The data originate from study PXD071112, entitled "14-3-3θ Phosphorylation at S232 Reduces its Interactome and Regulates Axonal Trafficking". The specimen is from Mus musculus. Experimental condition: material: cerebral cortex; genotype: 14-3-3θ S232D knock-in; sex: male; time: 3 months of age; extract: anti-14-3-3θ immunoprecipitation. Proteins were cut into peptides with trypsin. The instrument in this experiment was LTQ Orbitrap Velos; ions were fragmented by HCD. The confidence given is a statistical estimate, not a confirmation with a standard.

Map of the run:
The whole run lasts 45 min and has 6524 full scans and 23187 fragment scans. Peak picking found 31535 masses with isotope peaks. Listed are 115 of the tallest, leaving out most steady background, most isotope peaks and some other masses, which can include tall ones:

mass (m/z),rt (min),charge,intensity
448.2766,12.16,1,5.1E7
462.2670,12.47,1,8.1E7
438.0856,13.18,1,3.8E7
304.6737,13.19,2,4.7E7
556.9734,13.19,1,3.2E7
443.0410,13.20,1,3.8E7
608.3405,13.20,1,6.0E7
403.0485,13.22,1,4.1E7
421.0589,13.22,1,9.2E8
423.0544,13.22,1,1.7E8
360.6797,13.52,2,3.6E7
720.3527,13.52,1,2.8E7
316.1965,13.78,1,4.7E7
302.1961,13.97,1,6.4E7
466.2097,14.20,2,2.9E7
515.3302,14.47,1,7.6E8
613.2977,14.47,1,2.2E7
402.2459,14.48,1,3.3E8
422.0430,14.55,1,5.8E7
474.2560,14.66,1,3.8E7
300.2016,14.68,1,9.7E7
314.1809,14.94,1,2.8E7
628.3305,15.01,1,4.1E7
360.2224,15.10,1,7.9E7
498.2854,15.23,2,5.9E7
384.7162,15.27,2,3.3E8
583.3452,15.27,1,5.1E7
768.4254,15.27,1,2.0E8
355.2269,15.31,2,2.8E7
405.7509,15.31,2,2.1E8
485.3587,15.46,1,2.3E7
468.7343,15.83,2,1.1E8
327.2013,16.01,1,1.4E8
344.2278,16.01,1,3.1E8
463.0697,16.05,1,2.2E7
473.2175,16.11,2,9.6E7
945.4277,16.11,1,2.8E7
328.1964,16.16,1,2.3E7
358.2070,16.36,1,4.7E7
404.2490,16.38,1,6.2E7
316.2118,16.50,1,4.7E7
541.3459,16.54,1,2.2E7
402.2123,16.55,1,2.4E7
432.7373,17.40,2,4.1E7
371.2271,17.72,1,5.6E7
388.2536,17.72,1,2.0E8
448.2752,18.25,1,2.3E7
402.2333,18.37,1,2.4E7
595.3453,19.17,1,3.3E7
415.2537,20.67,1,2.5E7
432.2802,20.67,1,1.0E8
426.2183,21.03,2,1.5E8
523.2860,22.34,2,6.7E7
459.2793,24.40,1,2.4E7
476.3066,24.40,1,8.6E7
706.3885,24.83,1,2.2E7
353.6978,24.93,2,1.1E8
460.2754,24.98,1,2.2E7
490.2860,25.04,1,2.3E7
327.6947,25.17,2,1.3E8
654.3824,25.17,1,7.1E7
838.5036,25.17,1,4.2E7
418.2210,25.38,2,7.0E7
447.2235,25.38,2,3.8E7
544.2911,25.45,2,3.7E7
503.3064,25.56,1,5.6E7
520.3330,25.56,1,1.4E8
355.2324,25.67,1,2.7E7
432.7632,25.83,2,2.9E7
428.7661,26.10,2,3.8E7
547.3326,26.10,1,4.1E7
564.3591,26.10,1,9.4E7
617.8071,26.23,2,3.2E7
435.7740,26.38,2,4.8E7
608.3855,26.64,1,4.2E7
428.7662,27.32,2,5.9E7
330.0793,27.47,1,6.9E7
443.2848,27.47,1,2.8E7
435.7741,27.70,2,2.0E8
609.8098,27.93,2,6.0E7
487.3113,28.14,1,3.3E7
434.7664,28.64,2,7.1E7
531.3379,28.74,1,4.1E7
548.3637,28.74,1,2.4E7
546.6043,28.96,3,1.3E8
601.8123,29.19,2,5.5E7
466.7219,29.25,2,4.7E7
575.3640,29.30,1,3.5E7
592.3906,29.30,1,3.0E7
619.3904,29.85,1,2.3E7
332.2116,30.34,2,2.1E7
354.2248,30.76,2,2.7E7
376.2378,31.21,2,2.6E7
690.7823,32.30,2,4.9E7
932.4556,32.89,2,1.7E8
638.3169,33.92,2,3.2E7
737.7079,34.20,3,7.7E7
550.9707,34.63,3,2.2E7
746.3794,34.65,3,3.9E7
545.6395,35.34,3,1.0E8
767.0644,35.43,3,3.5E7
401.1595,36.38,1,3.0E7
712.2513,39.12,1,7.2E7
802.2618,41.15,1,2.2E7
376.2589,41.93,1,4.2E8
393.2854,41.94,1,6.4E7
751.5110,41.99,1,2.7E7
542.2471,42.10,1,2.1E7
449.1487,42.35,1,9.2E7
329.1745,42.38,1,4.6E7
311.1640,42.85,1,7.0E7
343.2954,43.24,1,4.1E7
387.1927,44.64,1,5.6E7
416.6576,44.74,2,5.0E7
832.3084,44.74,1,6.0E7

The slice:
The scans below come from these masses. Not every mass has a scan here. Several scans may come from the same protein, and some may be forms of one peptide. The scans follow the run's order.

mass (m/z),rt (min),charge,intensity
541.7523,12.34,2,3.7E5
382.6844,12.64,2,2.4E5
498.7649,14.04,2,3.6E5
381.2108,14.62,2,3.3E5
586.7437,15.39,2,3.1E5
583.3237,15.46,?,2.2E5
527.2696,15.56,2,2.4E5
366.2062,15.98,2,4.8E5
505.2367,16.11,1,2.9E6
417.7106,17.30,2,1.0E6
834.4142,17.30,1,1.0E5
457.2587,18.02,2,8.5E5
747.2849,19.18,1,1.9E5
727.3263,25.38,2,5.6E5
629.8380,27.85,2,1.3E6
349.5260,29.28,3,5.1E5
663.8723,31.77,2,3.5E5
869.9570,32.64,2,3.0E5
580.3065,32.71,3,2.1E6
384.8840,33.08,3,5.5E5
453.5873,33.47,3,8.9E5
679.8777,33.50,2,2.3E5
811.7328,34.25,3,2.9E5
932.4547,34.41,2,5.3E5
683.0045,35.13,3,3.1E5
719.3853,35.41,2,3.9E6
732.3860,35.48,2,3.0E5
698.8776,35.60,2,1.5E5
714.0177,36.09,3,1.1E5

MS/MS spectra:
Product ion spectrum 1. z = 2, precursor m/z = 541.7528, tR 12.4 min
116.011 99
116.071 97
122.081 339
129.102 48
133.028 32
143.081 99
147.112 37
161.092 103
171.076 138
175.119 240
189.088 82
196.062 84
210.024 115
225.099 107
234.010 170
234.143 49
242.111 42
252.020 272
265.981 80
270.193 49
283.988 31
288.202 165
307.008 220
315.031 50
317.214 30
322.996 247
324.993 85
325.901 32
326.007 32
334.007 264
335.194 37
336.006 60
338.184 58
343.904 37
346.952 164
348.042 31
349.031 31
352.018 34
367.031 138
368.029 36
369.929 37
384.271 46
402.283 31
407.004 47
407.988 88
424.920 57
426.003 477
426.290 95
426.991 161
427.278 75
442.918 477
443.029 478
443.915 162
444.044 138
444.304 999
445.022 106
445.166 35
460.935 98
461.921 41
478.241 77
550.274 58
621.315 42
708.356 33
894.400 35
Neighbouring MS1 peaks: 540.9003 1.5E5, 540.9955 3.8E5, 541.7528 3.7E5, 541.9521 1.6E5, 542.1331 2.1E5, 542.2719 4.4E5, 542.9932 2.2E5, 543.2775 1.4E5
Fragment matches: 147.112 is y1 +K, 234.143 is y2 +S, 335.194 is y3 +T, 550.274 is y6 +AGS, 621.315 is y7 +A, 708.356 is y8 +S, 894.400 is y10 +AD, 189.088 is b2 +ST, 129.102 is y1-H2O, 171.076 is b2-H2O, 242.111 is b3-H2O, 161.092 is a2
Call: STADSAAGSTSK (prob. 0.90)
Protein: Girdin (Ccdc88a, Q5SNZ0)

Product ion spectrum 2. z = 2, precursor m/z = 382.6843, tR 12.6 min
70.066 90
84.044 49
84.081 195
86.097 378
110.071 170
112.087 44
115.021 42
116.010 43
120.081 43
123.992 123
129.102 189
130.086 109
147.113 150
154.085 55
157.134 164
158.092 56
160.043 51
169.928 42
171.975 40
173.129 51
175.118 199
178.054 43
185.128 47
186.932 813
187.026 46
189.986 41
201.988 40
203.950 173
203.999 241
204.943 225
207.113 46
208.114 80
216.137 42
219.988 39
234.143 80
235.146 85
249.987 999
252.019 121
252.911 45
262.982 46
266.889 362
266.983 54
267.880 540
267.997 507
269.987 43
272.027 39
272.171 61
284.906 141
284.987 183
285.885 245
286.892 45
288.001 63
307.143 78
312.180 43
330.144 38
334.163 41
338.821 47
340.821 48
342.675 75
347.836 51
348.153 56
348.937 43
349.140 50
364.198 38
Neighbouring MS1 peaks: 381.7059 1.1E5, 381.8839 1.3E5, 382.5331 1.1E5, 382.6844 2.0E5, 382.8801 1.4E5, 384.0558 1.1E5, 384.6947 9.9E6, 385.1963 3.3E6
Fragment matches: -
Call: no confident match

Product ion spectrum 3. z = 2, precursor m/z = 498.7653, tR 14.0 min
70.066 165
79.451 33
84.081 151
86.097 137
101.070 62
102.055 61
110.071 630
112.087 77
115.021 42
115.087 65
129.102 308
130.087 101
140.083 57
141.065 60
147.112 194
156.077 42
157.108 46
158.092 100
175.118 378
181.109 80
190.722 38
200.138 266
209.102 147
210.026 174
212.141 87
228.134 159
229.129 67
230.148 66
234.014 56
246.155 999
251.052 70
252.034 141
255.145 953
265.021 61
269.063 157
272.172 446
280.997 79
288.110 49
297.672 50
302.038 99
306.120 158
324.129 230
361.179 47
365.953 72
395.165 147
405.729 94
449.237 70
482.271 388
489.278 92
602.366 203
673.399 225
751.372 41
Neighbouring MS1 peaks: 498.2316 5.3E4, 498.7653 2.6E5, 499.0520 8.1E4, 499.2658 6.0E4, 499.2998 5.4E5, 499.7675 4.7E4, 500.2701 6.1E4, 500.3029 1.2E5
Fragment matches: 175.118 is y1 +R, 246.155 is y2 +A, 361.179 is y3 +D, 489.278 is y4 +K, 602.366 is y5 +L, 673.399 is y6 +A, 405.729 is y7^2+ +H, 324.129 is b3 +GEH, 395.165 is b4 +A, 751.372 is b7 +LKD, 157.108 is y1-H2O, 158.092 is y1-NH3, 229.129 is y2-NH3, 306.120 is b3-H2O, 181.109 is int. HA-CO, 209.102 is int. HA, 84.081 is immonium K-NH3, 86.097 is immonium L/I, 102.055 is immonium E, 110.071 is immonium H, 112.087 is immonium R-NH3
Call: GEHALKDAR (prob. 0.75); else GEHAIKDAR (prob. 0.25)
Protein: Keratin, type II cytoskeletal 2 epidermal (KRT2, P35908, Homo sapiens) (or a close relative), a common contaminant

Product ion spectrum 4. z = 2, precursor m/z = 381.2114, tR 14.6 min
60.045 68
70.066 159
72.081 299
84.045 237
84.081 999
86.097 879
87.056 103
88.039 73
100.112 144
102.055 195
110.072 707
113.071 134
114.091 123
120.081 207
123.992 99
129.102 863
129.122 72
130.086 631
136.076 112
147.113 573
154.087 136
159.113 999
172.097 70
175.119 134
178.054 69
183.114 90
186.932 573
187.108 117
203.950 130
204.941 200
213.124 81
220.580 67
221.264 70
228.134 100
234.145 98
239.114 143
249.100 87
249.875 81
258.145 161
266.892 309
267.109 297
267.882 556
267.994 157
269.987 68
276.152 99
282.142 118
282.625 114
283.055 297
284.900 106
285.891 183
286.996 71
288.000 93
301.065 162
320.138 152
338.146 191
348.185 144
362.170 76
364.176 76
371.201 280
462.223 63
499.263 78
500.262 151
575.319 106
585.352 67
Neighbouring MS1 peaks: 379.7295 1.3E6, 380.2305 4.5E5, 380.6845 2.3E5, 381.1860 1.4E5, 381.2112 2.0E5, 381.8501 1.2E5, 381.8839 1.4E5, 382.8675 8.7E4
Fragment matches: 147.113 is y1 +K, 234.145 is y2 +S, 348.185 is y3 +N, 462.223 is y4 +N, 575.319 is y5 +L, 187.108 is b2 +SV, 129.102 is y1-H2O, 130.086 is y1-NH3, 60.045 is a1, 159.113 is a2, 72.081 is immonium V, 84.081 is immonium K-NH3, 86.097 is immonium L/I, 87.056 is immonium N
Call: SVLNNSK (prob. 0.95)
Protein: Girdin (Ccdc88a, Q5SNZ0)

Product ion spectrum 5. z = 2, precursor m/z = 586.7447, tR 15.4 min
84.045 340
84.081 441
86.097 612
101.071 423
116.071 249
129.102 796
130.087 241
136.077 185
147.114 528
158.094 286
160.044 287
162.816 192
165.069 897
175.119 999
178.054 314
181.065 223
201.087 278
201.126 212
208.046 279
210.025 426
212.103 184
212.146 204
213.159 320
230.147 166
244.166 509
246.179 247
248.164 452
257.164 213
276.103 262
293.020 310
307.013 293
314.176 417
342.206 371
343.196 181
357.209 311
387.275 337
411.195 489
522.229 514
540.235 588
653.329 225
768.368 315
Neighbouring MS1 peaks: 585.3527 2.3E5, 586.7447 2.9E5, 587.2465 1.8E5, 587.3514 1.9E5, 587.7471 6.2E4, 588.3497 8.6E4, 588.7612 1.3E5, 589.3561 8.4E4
Fragment matches: 147.114 is y1 +K, 248.164 is y2 +T, 411.195 is y3 +M[+31.9898], 540.235 is y4 +E, 653.329 is y5 +I, 276.103 is b2 +M[+15.9949]Q, 129.102 is y1-H2O, 130.087 is y1-NH3, 230.147 is y2-H2O, 522.229 is y4-H2O, 212.103 is b2-CH4SO, 84.045 is immonium E-H2O, 84.081 is immonium K-NH3, 86.097 is immonium L/I, 101.071 is immonium Q
Call: M[+15.9949]QEDIEM[+31.9898]TK (prob. 0.90)
Protein: Excitatory amino acid transporter 2 (Slc1a2, P43006)

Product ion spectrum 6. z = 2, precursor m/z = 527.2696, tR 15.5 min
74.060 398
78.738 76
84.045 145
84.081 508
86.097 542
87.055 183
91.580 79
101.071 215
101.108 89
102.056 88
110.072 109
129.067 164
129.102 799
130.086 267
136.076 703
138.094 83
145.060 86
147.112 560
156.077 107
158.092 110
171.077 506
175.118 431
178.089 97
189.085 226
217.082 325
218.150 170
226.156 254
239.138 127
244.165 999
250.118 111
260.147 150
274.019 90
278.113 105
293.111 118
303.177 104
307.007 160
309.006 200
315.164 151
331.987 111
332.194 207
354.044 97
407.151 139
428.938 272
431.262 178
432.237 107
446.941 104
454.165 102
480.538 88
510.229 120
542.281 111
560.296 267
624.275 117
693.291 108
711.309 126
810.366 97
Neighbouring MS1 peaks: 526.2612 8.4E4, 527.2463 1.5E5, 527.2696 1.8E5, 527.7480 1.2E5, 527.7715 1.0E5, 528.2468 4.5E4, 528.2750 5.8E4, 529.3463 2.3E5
Fragment matches: 147.112 is y1 +K, 244.165 is y2 +P, 145.060 is b2 +SG, 510.229 is b5 +IDH, 624.275 is b6 +N, 711.309 is b7 +S, 810.366 is b8 +V, 129.102 is y1-H2O, 130.086 is y1-NH3, 226.156 is y2-H2O, 693.291 is b7-H2O, 454.165 is int. DHNS, 84.081 is immonium K-NH3, 86.097 is immonium L/I, 87.055 is immonium N, 101.108 is immonium K, 110.072 is immonium H
Call: SGIDHNSVPK (prob. 0.99)
Protein: Rho guanine nucleotide exchange factor TIAM1 (Tiam1, Q60610)

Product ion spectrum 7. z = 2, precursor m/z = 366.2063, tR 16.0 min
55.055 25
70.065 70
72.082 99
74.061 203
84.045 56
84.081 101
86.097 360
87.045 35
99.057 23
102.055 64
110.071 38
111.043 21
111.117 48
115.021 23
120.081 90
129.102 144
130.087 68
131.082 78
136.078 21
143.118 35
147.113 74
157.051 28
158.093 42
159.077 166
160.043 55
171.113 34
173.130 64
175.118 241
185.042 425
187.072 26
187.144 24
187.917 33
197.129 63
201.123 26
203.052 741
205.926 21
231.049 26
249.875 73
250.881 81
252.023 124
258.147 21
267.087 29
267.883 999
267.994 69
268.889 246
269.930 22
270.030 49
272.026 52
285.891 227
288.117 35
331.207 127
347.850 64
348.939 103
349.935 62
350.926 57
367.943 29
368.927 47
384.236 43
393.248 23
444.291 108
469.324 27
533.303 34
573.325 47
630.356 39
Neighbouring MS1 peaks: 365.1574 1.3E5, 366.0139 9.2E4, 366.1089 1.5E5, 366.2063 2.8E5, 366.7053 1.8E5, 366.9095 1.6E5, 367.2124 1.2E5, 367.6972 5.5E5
Fragment matches: 175.118 is y1 +R, 331.207 is y3 +GV, 444.291 is y4 +I, 630.356 is y6 +GE, 159.077 is b2 +TG, 288.117 is b3 +E, 158.093 is y1-NH3, 74.061 is a1, 131.082 is a2, 72.082 is immonium V, 84.045 is immonium E-H2O, 86.097 is immonium L/I, 102.055 is immonium E
Call: TGEIGVR (prob. 0.95)
Protein: Rho guanine nucleotide exchange factor TIAM1 (Tiam1, Q60610)

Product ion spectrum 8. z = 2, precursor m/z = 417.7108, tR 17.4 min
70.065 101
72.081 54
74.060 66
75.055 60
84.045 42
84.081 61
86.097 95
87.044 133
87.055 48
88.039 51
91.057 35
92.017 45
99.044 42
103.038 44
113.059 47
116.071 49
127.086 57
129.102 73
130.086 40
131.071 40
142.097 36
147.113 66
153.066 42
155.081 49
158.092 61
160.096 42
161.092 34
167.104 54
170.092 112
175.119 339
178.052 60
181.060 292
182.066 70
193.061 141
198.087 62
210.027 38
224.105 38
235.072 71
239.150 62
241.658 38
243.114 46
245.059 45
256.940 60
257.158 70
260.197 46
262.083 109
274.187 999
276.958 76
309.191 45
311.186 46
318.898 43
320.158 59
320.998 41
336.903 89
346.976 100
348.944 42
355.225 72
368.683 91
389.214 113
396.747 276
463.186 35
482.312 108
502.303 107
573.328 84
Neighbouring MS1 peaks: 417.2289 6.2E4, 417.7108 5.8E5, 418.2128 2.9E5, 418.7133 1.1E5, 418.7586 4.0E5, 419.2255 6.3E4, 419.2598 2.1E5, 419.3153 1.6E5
Fragment matches: 175.119 is y1 +R, 274.187 is y2 +V, 389.214 is y3 +D, 502.303 is y4 +L, 573.328 is y5 +A, 262.083 is b2 +NM[+15.9949], 158.092 is y1-NH3, 257.158 is y2-NH3, 198.087 is b2-CH4SO, 245.059 is b2-NH3, 87.055 is a1, 72.081 is immonium V, 86.097 is immonium L/I, 88.039 is immonium D
Call: NM[+15.9949]ALDVR (prob. 0.99)
Protein: Catenin delta-2 (Ctnnd2, O35927) (or a close relative)

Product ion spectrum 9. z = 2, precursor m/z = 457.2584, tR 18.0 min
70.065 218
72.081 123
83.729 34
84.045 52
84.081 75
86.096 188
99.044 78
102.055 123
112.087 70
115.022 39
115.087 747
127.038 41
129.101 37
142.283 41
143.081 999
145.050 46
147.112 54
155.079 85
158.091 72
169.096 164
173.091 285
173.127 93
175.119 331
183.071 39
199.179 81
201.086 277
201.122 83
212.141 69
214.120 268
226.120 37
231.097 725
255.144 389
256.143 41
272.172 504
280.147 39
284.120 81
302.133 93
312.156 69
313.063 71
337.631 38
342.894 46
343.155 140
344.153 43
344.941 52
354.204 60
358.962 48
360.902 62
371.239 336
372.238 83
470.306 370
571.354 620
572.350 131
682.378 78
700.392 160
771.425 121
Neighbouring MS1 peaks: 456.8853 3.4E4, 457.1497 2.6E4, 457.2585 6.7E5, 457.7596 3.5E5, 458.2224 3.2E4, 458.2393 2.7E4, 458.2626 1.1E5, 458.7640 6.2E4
Fragment matches: 175.119 is y1 +R, 272.172 is y2 +P, 371.239 is y3 +V, 470.306 is y4 +V, 571.354 is y5 +T, 700.392 is y6 +E, 771.425 is y7 +A, 143.081 is b2 +AA, 214.120 is b3 +A, 343.155 is b4 +E, 158.091 is y1-NH3, 255.144 is y2-NH3, 682.378 is y6-H2O, 115.087 is a2, 173.091 is int. AE-CO, 173.127 is int. TV-CO, 201.086 is int. AE, 201.122 is int. TV, 231.097 is int. ET, 284.120 is int. AET-H2O, 302.133 is int. AET, 70.065 is immonium P, 72.081 is immonium V, 84.045 is immonium E-H2O, 102.055 is immonium E, 112.087 is immonium R-NH3
Call: AAAETVVPR (prob. 0.99)
Protein: NCK-interacting protein with SH3 domain (Nckipsd, Q9ESJ4)

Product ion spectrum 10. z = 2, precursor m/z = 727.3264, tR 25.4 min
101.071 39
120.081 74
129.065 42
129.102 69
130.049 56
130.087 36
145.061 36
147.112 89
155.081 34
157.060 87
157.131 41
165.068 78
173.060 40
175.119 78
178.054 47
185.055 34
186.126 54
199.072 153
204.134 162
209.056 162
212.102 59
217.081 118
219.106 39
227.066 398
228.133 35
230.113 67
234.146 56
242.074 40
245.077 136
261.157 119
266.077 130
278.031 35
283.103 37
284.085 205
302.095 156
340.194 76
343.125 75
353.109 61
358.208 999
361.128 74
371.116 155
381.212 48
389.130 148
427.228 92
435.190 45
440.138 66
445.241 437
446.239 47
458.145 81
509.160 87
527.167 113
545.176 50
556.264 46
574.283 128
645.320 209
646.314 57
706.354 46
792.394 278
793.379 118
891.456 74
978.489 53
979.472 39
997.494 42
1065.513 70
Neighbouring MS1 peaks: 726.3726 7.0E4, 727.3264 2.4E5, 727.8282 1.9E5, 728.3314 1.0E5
Fragment matches: 147.112 is y1 +K, 204.134 is y2 +G, 261.157 is y3 +G, 358.208 is y4 +P, 445.241 is y5 +S, 574.283 is y6 +E, 645.320 is y7 +A, 792.394 is y8 +F, 891.456 is y9 +V, 978.489 is y10 +S, 1065.513 is y11 +S, 245.077 is b2 +[+42.0106]-DS, 302.095 is b3 +G, 389.130 is b4 +S, 129.102 is y1-H2O, 130.087 is y1-NH3, 427.228 is y5-H2O, 227.066 is b2-H2O, 284.085 is b3-H2O, 371.116 is b4-H2O, 130.049 is a1, 217.081 is a2, 145.061 is int. SG, 155.081 is int. PG, 212.102 is int. PGG, 435.190 is int. FAES, 120.081 is immonium F
Call: [+42.0106]-DSGSSSVFAESPGGK (prob. 0.85)
Protein: SRC kinase signaling inhibitor 1 (Srcin1, Q9QWI6)

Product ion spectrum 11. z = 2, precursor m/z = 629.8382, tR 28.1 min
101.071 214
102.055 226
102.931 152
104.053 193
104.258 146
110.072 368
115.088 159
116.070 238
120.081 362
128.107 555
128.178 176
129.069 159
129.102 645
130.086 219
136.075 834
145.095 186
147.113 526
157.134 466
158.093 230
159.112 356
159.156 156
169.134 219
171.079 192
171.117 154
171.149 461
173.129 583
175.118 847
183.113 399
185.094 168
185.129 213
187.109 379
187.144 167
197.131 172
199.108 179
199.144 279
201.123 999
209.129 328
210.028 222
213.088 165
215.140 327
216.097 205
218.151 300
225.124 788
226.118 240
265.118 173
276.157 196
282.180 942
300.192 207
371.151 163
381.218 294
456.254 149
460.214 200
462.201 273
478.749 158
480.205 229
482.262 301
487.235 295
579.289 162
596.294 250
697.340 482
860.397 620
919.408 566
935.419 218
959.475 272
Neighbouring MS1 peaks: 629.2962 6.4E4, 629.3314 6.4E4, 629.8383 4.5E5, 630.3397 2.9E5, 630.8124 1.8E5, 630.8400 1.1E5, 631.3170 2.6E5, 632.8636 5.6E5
Fragment matches: 147.113 is y1 +K, 218.151 is y2 +A, 381.218 is y3 +Y, 482.262 is y4 +T, 596.294 is y5 +N, 697.340 is y6 +T, 959.475 is y8 +VY, 201.123 is b2 +LS, 300.192 is b3 +V, 129.102 is y1-H2O, 130.086 is y1-NH3, 579.289 is y5-NH3, 183.113 is b2-H2O, 282.180 is b3-H2O, 173.129 is a2, 136.075 is immonium Y
Call: LSVVYTNTYAK (prob. 0.99)
Protein: Disintegrin and metalloproteinase domain-containing protein 22 (Adam22, Q9R1V6)

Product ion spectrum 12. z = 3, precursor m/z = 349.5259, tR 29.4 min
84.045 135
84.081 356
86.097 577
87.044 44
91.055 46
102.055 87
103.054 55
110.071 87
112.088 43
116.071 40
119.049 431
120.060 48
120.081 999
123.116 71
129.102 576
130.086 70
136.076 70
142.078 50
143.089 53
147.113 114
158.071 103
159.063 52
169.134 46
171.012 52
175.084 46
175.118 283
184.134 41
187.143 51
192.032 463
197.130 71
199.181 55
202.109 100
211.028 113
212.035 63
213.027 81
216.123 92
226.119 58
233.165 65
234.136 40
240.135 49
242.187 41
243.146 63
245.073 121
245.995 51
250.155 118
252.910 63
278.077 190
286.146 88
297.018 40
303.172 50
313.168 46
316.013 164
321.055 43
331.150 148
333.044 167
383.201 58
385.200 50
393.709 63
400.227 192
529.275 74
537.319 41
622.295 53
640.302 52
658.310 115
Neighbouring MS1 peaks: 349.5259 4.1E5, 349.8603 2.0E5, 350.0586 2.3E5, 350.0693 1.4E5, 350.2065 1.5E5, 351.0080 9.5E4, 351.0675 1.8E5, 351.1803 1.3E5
Fragment matches: 175.118 is y1 +R, 303.172 is y2 +Q, 400.227 is y3 +P, 529.275 is y4 +E, 658.310 is y5 +E, 393.709 is y6^2+ +K, 286.146 is y2-NH3, 383.201 is y3-NH3, 640.302 is y5-H2O, 385.200 is y6-NH3^2+, 243.146 is b2-H2O, 233.165 is a2, 84.045 is immonium E-H2O, 84.081 is immonium K-NH3, 86.097 is immonium L/I, 102.055 is immonium E, 112.088 is immonium R-NH3, 120.081 is immonium F
Call: FLKEEPQR (prob. 0.99)
Protein: SRC kinase signaling inhibitor 1 (Srcin1, Q9QWI6)

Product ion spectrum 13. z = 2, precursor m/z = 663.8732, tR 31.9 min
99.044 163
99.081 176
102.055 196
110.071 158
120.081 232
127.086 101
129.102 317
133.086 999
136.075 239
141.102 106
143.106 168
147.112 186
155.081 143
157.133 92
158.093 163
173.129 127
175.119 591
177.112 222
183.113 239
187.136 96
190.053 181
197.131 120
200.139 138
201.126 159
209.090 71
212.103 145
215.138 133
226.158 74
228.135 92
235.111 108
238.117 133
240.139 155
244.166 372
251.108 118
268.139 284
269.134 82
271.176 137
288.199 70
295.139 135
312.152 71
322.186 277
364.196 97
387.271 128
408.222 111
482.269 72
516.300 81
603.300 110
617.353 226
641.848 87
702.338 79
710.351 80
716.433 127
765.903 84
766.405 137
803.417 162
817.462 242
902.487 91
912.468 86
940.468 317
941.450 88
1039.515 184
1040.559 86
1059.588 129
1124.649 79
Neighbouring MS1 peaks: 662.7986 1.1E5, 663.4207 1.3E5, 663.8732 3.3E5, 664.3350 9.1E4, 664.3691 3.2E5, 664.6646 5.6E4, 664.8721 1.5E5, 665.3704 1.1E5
Fragment matches: 175.119 is y1 +R, 288.199 is y2 +I, 387.271 is y3 +V, 617.353 is y5 +TE, 716.433 is y6 +V, 817.462 is y7 +T, 1059.588 is y9 +LE, 268.139 is b2 +[-17.0265]-QR, 940.468 is b8, 1039.515 is b9 +V, 158.093 is y1-NH3, 271.176 is y2-NH3, 251.108 is b2-NH3, 364.196 is b3-NH3, 912.468 is a8, 102.055 is immonium E
Call: [-17.0265]-QRLETVTEVIR (prob. 0.99)
Protein: Jouberin (Ahi1, Q8K3E5)

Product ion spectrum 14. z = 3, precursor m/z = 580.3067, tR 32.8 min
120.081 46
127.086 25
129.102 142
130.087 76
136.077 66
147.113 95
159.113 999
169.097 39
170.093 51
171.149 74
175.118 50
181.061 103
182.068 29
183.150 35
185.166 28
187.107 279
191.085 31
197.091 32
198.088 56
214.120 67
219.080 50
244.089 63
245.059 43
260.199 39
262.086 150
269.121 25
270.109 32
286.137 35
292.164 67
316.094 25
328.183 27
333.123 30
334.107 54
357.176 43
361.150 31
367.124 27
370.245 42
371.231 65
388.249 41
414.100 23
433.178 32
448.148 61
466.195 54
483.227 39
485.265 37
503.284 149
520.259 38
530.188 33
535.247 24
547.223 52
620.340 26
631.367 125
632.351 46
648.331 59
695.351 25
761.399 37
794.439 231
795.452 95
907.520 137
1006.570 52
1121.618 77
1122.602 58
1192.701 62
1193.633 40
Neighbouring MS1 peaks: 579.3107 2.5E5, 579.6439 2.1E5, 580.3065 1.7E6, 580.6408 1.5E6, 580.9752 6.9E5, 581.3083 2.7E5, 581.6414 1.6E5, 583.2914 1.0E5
Fragment matches: 147.113 is y1 +K, 260.199 is y2 +L, 388.249 is y3 +Q, 503.284 is y4 +D, 631.367 is y5 +K, 794.439 is y6 +Y, 907.520 is y7 +I, 1121.618 is y9 +DV, 187.107 is b2 +SV, 129.102 is y1-H2O, 130.087 is y1-NH3, 370.245 is y3-H2O, 371.231 is y3-NH3, 485.265 is y4-H2O, 169.097 is b2-H2O, 159.113 is a2, 191.085 is int. M[+15.9949]A-CO, 219.080 is int. M[+15.9949]A, 262.086 is int. NM[+15.9949], 286.137 is int. ADV, 292.164 is int. YK, 333.123 is int. NM[+15.9949]A, 334.107 is int. M[+15.9949]AD, 357.176 is int. DQL, 448.148 is int. NM[+15.9949]AD, 535.247 is int. YKDQ, 136.077 is immonium Y
Call: SVVNM[+15.9949]ADVIYKDQLK (prob. 0.99)
Protein: Disintegrin and metalloproteinase domain-containing protein 22 (Adam22, Q9R1V6)

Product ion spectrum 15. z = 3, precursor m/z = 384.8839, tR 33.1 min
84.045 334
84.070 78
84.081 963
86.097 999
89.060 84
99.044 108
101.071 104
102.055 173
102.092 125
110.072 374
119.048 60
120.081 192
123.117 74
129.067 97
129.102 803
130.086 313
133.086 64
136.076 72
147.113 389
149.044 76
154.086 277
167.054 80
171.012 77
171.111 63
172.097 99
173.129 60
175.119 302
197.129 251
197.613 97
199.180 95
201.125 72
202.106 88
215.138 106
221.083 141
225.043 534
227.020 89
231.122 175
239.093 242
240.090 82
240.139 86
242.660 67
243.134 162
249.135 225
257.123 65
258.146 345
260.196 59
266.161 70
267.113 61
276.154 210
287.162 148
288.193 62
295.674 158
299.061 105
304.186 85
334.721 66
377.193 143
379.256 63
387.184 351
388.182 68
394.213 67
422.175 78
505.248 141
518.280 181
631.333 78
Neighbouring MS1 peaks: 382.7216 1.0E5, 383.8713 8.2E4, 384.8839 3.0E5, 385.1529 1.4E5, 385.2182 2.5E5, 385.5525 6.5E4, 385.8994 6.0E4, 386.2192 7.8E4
Fragment matches: 147.113 is y1 +K, 276.154 is y2 +E, 518.280 is y4 +LE, 266.161 is b2 +KH, 197.613 is b3^2+ +Q, 129.102 is y1-H2O, 130.086 is y1-NH3, 258.146 is y2-H2O, 387.184 is y3-H2O, 249.135 is b2-NH3, 377.193 is b3-NH3, 505.248 is b4-NH3, 84.045 is immonium E-H2O, 84.081 is immonium K-NH3, 86.097 is immonium L/I, 101.071 is immonium Q, 102.055 is immonium E, 110.072 is immonium H
Call: KHQQLLEEK (prob. 0.99)
Protein: Myosin-10 (Myh10, Q61879)

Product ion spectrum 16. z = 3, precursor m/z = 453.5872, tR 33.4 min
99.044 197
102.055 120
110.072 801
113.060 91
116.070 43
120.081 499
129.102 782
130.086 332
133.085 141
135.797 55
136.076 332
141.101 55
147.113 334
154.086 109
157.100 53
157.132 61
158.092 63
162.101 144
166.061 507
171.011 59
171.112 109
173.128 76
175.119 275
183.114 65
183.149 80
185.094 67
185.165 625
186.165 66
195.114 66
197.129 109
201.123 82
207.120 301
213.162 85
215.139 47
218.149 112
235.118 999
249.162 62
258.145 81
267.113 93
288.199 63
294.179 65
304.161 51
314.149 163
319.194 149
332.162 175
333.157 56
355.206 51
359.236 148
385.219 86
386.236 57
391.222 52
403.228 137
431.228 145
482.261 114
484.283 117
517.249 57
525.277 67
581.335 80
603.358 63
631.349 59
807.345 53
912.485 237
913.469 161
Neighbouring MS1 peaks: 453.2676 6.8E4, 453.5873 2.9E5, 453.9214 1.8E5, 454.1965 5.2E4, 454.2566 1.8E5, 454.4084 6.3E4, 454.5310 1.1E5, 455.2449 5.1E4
Fragment matches: 147.113 is y1 +K, 218.149 is y2 +A, 319.194 is y3 +T, 482.261 is y4 +Y, 581.335 is y5 +V, 912.485 is y8 +PSF, 525.277 is y9^2+ +H, 213.162 is b2 +VL, 631.349 is b6, 129.102 is y1-H2O, 130.086 is y1-NH3, 201.123 is y2-NH3, 185.165 is a2, 603.358 is a6, 314.149 is int. PSF-H2O, 332.162 is int. PSF, 431.228 is int. PSFV, 110.072 is immonium H, 120.081 is immonium F, 136.076 is immonium Y
Call: VLPHPSFVYTAK (prob. 0.99)
Protein: Jouberin (Ahi1, Q8K3E5)

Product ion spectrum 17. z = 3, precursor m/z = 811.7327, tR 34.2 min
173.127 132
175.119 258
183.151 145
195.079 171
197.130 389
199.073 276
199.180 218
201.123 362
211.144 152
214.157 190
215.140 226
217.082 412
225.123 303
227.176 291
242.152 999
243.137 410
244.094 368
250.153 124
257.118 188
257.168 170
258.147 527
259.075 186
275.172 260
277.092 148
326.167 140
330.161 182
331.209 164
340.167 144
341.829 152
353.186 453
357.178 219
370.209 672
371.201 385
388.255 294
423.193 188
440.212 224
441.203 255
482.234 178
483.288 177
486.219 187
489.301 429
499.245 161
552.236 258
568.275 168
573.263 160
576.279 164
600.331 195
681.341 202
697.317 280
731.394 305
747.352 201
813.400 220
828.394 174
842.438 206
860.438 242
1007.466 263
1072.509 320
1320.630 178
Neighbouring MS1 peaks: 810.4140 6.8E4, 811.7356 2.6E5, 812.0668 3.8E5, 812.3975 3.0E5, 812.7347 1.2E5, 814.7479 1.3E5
Fragment matches: 275.172 is y2 +QK, 388.255 is y3 +L, 489.301 is y4 +T, 731.394 is y6 +NQ, 860.438 is y7 +E, 1007.466 is y8 +M[+15.9949], 242.152 is b2 +IQ, 370.209 is b3 +Q, 483.288 is b4 +L, 828.394 is b7 +ESE, 258.147 is y2-NH3, 600.331 is y5-NH3, 842.438 is y7-H2O, 225.123 is b2-NH3, 353.186 is b3-NH3, 681.341 is b6-H2O, 214.157 is a2, 330.161 is int. LES, 357.178 is int. LQD, 486.219 is int. ELQD, 499.245 is int. QQLE
Call: IQQLESELQDLEM[+15.9949]ENQTLQK (prob. 0.99)
Protein: Girdin (Ccdc88a, Q5SNZ0)

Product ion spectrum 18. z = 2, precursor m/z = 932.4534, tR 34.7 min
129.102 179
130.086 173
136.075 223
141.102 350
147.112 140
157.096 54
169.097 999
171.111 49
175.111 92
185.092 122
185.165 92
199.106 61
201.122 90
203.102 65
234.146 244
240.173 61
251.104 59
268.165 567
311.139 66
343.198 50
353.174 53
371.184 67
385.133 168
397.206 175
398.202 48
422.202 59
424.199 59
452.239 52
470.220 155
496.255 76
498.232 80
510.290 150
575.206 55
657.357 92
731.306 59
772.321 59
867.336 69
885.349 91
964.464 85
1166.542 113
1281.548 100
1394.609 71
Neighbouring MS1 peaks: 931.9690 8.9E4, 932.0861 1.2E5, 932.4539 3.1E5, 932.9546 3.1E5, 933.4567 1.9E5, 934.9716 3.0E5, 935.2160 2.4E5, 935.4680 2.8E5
Fragment matches: -
Call: no peptide assigned

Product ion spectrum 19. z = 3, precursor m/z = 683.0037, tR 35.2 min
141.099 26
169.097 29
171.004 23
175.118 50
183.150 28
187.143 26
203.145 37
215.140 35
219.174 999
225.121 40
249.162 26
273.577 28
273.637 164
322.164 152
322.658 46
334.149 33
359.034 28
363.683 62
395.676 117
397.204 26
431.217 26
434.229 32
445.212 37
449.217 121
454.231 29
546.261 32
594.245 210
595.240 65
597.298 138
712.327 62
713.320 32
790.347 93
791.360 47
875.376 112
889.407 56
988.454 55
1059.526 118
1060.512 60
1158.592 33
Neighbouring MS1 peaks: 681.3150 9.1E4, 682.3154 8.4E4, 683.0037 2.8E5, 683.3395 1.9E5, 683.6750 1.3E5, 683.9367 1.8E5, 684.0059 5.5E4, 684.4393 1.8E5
Fragment matches: 175.118 is y1 +R, 434.229 is y4 +TAS, 597.298 is y5 +Y, 712.327 is y6 +D, 875.376 is y7 +Y, 988.454 is y8 +L, 1158.592 is y10 +VA, 449.217 is b4, 546.261 is b5 +P, 273.637 is b5^2+, 322.164 is b6^2+ +P, 790.347 is b7 +M[+15.9949], 395.676 is b7^2+, 889.407 is b8 +V, 445.212 is b8^2+, 1059.526 is b10 +VA, 334.149 is b3-H2O
Call: HVDPPPM[+15.9949]VVALYDYTASR (prob. 0.99)
Protein: Jouberin (Ahi1, Q8K3E5)

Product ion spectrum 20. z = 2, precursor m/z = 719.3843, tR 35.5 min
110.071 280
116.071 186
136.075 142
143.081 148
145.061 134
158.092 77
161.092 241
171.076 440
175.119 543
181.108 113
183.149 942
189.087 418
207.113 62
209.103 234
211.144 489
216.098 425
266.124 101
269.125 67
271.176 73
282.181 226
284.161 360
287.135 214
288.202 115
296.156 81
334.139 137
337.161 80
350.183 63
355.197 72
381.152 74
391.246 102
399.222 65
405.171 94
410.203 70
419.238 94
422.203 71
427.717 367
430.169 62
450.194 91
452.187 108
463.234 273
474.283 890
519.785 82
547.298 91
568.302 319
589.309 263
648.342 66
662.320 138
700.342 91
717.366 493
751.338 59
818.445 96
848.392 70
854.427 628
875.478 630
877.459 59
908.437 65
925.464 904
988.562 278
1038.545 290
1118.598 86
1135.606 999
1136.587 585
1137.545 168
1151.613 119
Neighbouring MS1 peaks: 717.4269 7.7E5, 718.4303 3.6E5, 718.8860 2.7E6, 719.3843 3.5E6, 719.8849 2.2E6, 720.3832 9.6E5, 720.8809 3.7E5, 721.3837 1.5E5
Fragment matches: 175.119 is y1 +R, 288.202 is y2 +L, 648.342 is y5 +C[+57.0215]SL, 818.445 is y7 +GI, 875.478 is y8 +G, 988.562 is y9 +I, 1151.613 is y10 +Y, 145.061 is b2 +SG, 216.098 is b3 +A, 287.135 is b4 +A, 450.194 is b5 +Y, 158.092 is y1-NH3, 271.176 is y2-NH3, 269.125 is b4-H2O, 422.203 is a5, 136.075 is immonium Y
Call: SGAAYIGGIC[+57.0215]SLLR (prob. 0.90)
Protein: Disintegrin and metalloproteinase domain-containing protein 22 (Adam22, Q9R1V6)

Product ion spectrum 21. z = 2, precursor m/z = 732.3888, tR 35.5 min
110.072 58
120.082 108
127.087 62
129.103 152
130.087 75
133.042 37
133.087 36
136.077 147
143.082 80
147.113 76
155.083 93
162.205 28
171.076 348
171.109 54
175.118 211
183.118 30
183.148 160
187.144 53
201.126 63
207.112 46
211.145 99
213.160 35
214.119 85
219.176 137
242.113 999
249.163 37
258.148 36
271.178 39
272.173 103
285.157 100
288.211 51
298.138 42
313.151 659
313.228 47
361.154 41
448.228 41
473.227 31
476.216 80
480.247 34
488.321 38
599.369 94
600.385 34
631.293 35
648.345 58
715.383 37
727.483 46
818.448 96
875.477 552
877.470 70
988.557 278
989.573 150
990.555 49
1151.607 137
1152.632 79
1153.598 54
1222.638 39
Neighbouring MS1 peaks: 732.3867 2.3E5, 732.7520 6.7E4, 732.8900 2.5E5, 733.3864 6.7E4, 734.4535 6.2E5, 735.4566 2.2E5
Relative to scan 20, the neutral mass is about 26.01 Da heavier. Recurring here: scan 20's y1, y5, y7, y8, y9 and y10. Shifted by that mass: that scan's b3 to 242.113, b4 to 313.151.
Fragment matches: 175.118 is y1 +R, 488.321 is y4 +SLL, 648.345 is y5 +C[+57.0215], 818.448 is y7 +GI, 875.477 is y8 +G, 988.557 is y9 +I, 1151.607 is y10 +Y, 1222.638 is y11 +A, 171.076 is b2 +[+26.0157]-SG, 242.113 is b3 +A, 313.151 is b4 +A, 476.216 is b5 +Y, 271.178 is y2-NH3, 143.082 is a2, 214.119 is a3, 285.157 is a4, 361.154 is int. IC[+57.0215]S, 133.042 is immonium C(cam), 136.077 is immonium Y
Call: [+26.0157]-SGAAYIGGIC[+57.0215]SLLR (prob. 0.90)
Protein: Disintegrin and metalloproteinase domain-containing protein 22 (Adam22, Q9R1V6)

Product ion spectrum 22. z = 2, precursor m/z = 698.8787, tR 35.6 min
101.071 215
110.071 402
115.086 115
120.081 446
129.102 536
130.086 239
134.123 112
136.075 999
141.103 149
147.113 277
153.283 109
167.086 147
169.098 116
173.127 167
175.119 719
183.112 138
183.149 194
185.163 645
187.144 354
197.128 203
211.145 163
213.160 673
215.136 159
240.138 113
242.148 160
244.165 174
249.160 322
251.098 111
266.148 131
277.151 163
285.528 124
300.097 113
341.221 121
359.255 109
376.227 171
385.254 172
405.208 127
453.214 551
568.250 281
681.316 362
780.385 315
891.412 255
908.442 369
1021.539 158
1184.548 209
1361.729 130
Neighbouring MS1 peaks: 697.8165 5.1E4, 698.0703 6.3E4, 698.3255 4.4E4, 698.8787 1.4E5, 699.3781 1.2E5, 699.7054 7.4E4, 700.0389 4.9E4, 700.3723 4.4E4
Fragment matches: 175.119 is y1 +R, 453.214 is y3 +YD, 681.316 is y5 +LD, 780.385 is y6 +V, 908.442 is y7 +Q, 1021.539 is y8 +L, 213.160 is b2 +VL, 376.227 is b3 +Y, 891.412 is y7-NH3, 185.163 is a2, 341.221 is int. LQV, 101.071 is immonium Q, 136.075 is immonium Y
Call: VLYLQVLDYDR (prob. 0.99)
Protein: Synaptotagmin-7 (Syt7, A0A498WGM0)

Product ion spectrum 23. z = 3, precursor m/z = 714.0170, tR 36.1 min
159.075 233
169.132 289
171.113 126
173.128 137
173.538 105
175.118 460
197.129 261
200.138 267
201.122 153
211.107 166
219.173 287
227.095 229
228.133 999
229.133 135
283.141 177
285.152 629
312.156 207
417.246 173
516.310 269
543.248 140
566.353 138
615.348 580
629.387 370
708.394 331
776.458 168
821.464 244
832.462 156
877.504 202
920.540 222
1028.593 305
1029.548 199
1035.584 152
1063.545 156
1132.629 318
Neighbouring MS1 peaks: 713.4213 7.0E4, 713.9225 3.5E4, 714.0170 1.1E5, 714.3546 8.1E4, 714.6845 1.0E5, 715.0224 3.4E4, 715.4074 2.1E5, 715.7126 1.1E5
Fragment matches: 175.118 is y1 +R, 417.246 is y3 +LE, 516.310 is y4 +V, 629.387 is y5 +L, 776.458 is y6 +F, 877.504 is y7 +T, 159.075 is b2 +SA
Call: SAEPNAM[+15.9949]AFAAGETFLVLER (prob. 0.80); else SAEP[+15.9949]NAMAFAAGETFLVLER (prob. 0.10)
Protein: NCK-interacting protein with SH3 domain (Nckipsd, Q9ESJ4)

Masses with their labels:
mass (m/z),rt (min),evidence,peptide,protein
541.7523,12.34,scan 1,STADSAAGSTSK,Ccdc88a
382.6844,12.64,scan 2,not assigned,-
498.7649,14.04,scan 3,GEHALKDAR (I or L uncertain),"KRT2 of Homo sapiens (or a close relative), a contaminant"
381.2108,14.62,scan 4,SVLNNSK,Ccdc88a
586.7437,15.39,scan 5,M[+15.9949]QEDIEM[+31.9898]TK,Slc1a2
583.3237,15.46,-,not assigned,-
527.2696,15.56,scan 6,SGIDHNSVPK,Tiam1
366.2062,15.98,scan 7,TGEIGVR,Tiam1
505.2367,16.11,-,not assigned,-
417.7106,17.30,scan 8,NM[+15.9949]ALDVR,Ctnnd2 (or a close relative)
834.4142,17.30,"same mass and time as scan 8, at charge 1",NM[+15.9949]ALDVR,Ctnnd2 (or a close relative)
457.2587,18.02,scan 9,AAAETVVPR,Nckipsd
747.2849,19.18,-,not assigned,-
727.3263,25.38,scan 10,[+42.0106]-DSGSSSVFAESPGGK,Srcin1
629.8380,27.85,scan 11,LSVVYTNTYAK,Adam22
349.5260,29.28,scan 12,FLKEEPQR,Srcin1
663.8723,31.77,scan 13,[-17.0265]-QRLETVTEVIR,Ahi1
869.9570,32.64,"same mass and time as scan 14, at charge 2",SVVNM[+15.9949]ADVIYKDQLK,Adam22
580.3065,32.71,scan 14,SVVNM[+15.9949]ADVIYKDQLK,Adam22
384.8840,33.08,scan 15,KHQQLLEEK,Myh10
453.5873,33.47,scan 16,VLPHPSFVYTAK,Ahi1
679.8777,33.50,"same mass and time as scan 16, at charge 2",VLPHPSFVYTAK,Ahi1
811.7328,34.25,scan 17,IQQLESELQDLEM[+15.9949]ENQTLQK,Ccdc88a
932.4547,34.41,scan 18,not assigned,-
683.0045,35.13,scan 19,HVDPPPM[+15.9949]VVALYDYTASR,Ahi1
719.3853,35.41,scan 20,SGAAYIGGIC[+57.0215]SLLR,Adam22
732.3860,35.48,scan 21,[+26.0157]-SGAAYIGGIC[+57.0215]SLLR,Adam22
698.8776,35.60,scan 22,VLYLQVLDYDR,Syt7
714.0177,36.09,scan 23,SAEPNAM[+15.9949]AFAAGETFLVLER (site uncertain),Nckipsd

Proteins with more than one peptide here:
- Scans 1, 4 and 17: 3 peptides of Girdin (Ccdc88a, Q5SNZ0). These scans cover residues 481-492, 779-798 and 1273-1279 of its 1873 residues.
- Scans 6 and 7: 2 peptides of Rho guanine nucleotide exchange factor TIAM1 (Tiam1, Q60610). These scans cover residues 483-492 and 670-676 of its 1591 residues.
- Scans 9 and 23: 2 peptides of NCK-interacting protein with SH3 domain (Nckipsd, Q9ESJ4). These scans cover residues 10-29 and 294-302 of its 714 residues.
- Scans 10 and 12: 2 peptides of SRC kinase signaling inhibitor 1 (Srcin1, Q9QWI6). These scans cover residues 578-592 and 867-874 of its 1250 residues.
- Scans 11, 14, 20 and 21: 3 peptides of Disintegrin and metalloproteinase domain-containing protein 22 (Adam22, Q9R1V6). These scans cover residues 255-280 and 338-351 of its 904 residues.
- Scans 13, 16 and 19: 3 peptides of Jouberin (Ahi1, Q8K3E5). These scans cover residues 543-554, 832-842 and 900-917 of its 1047 residues.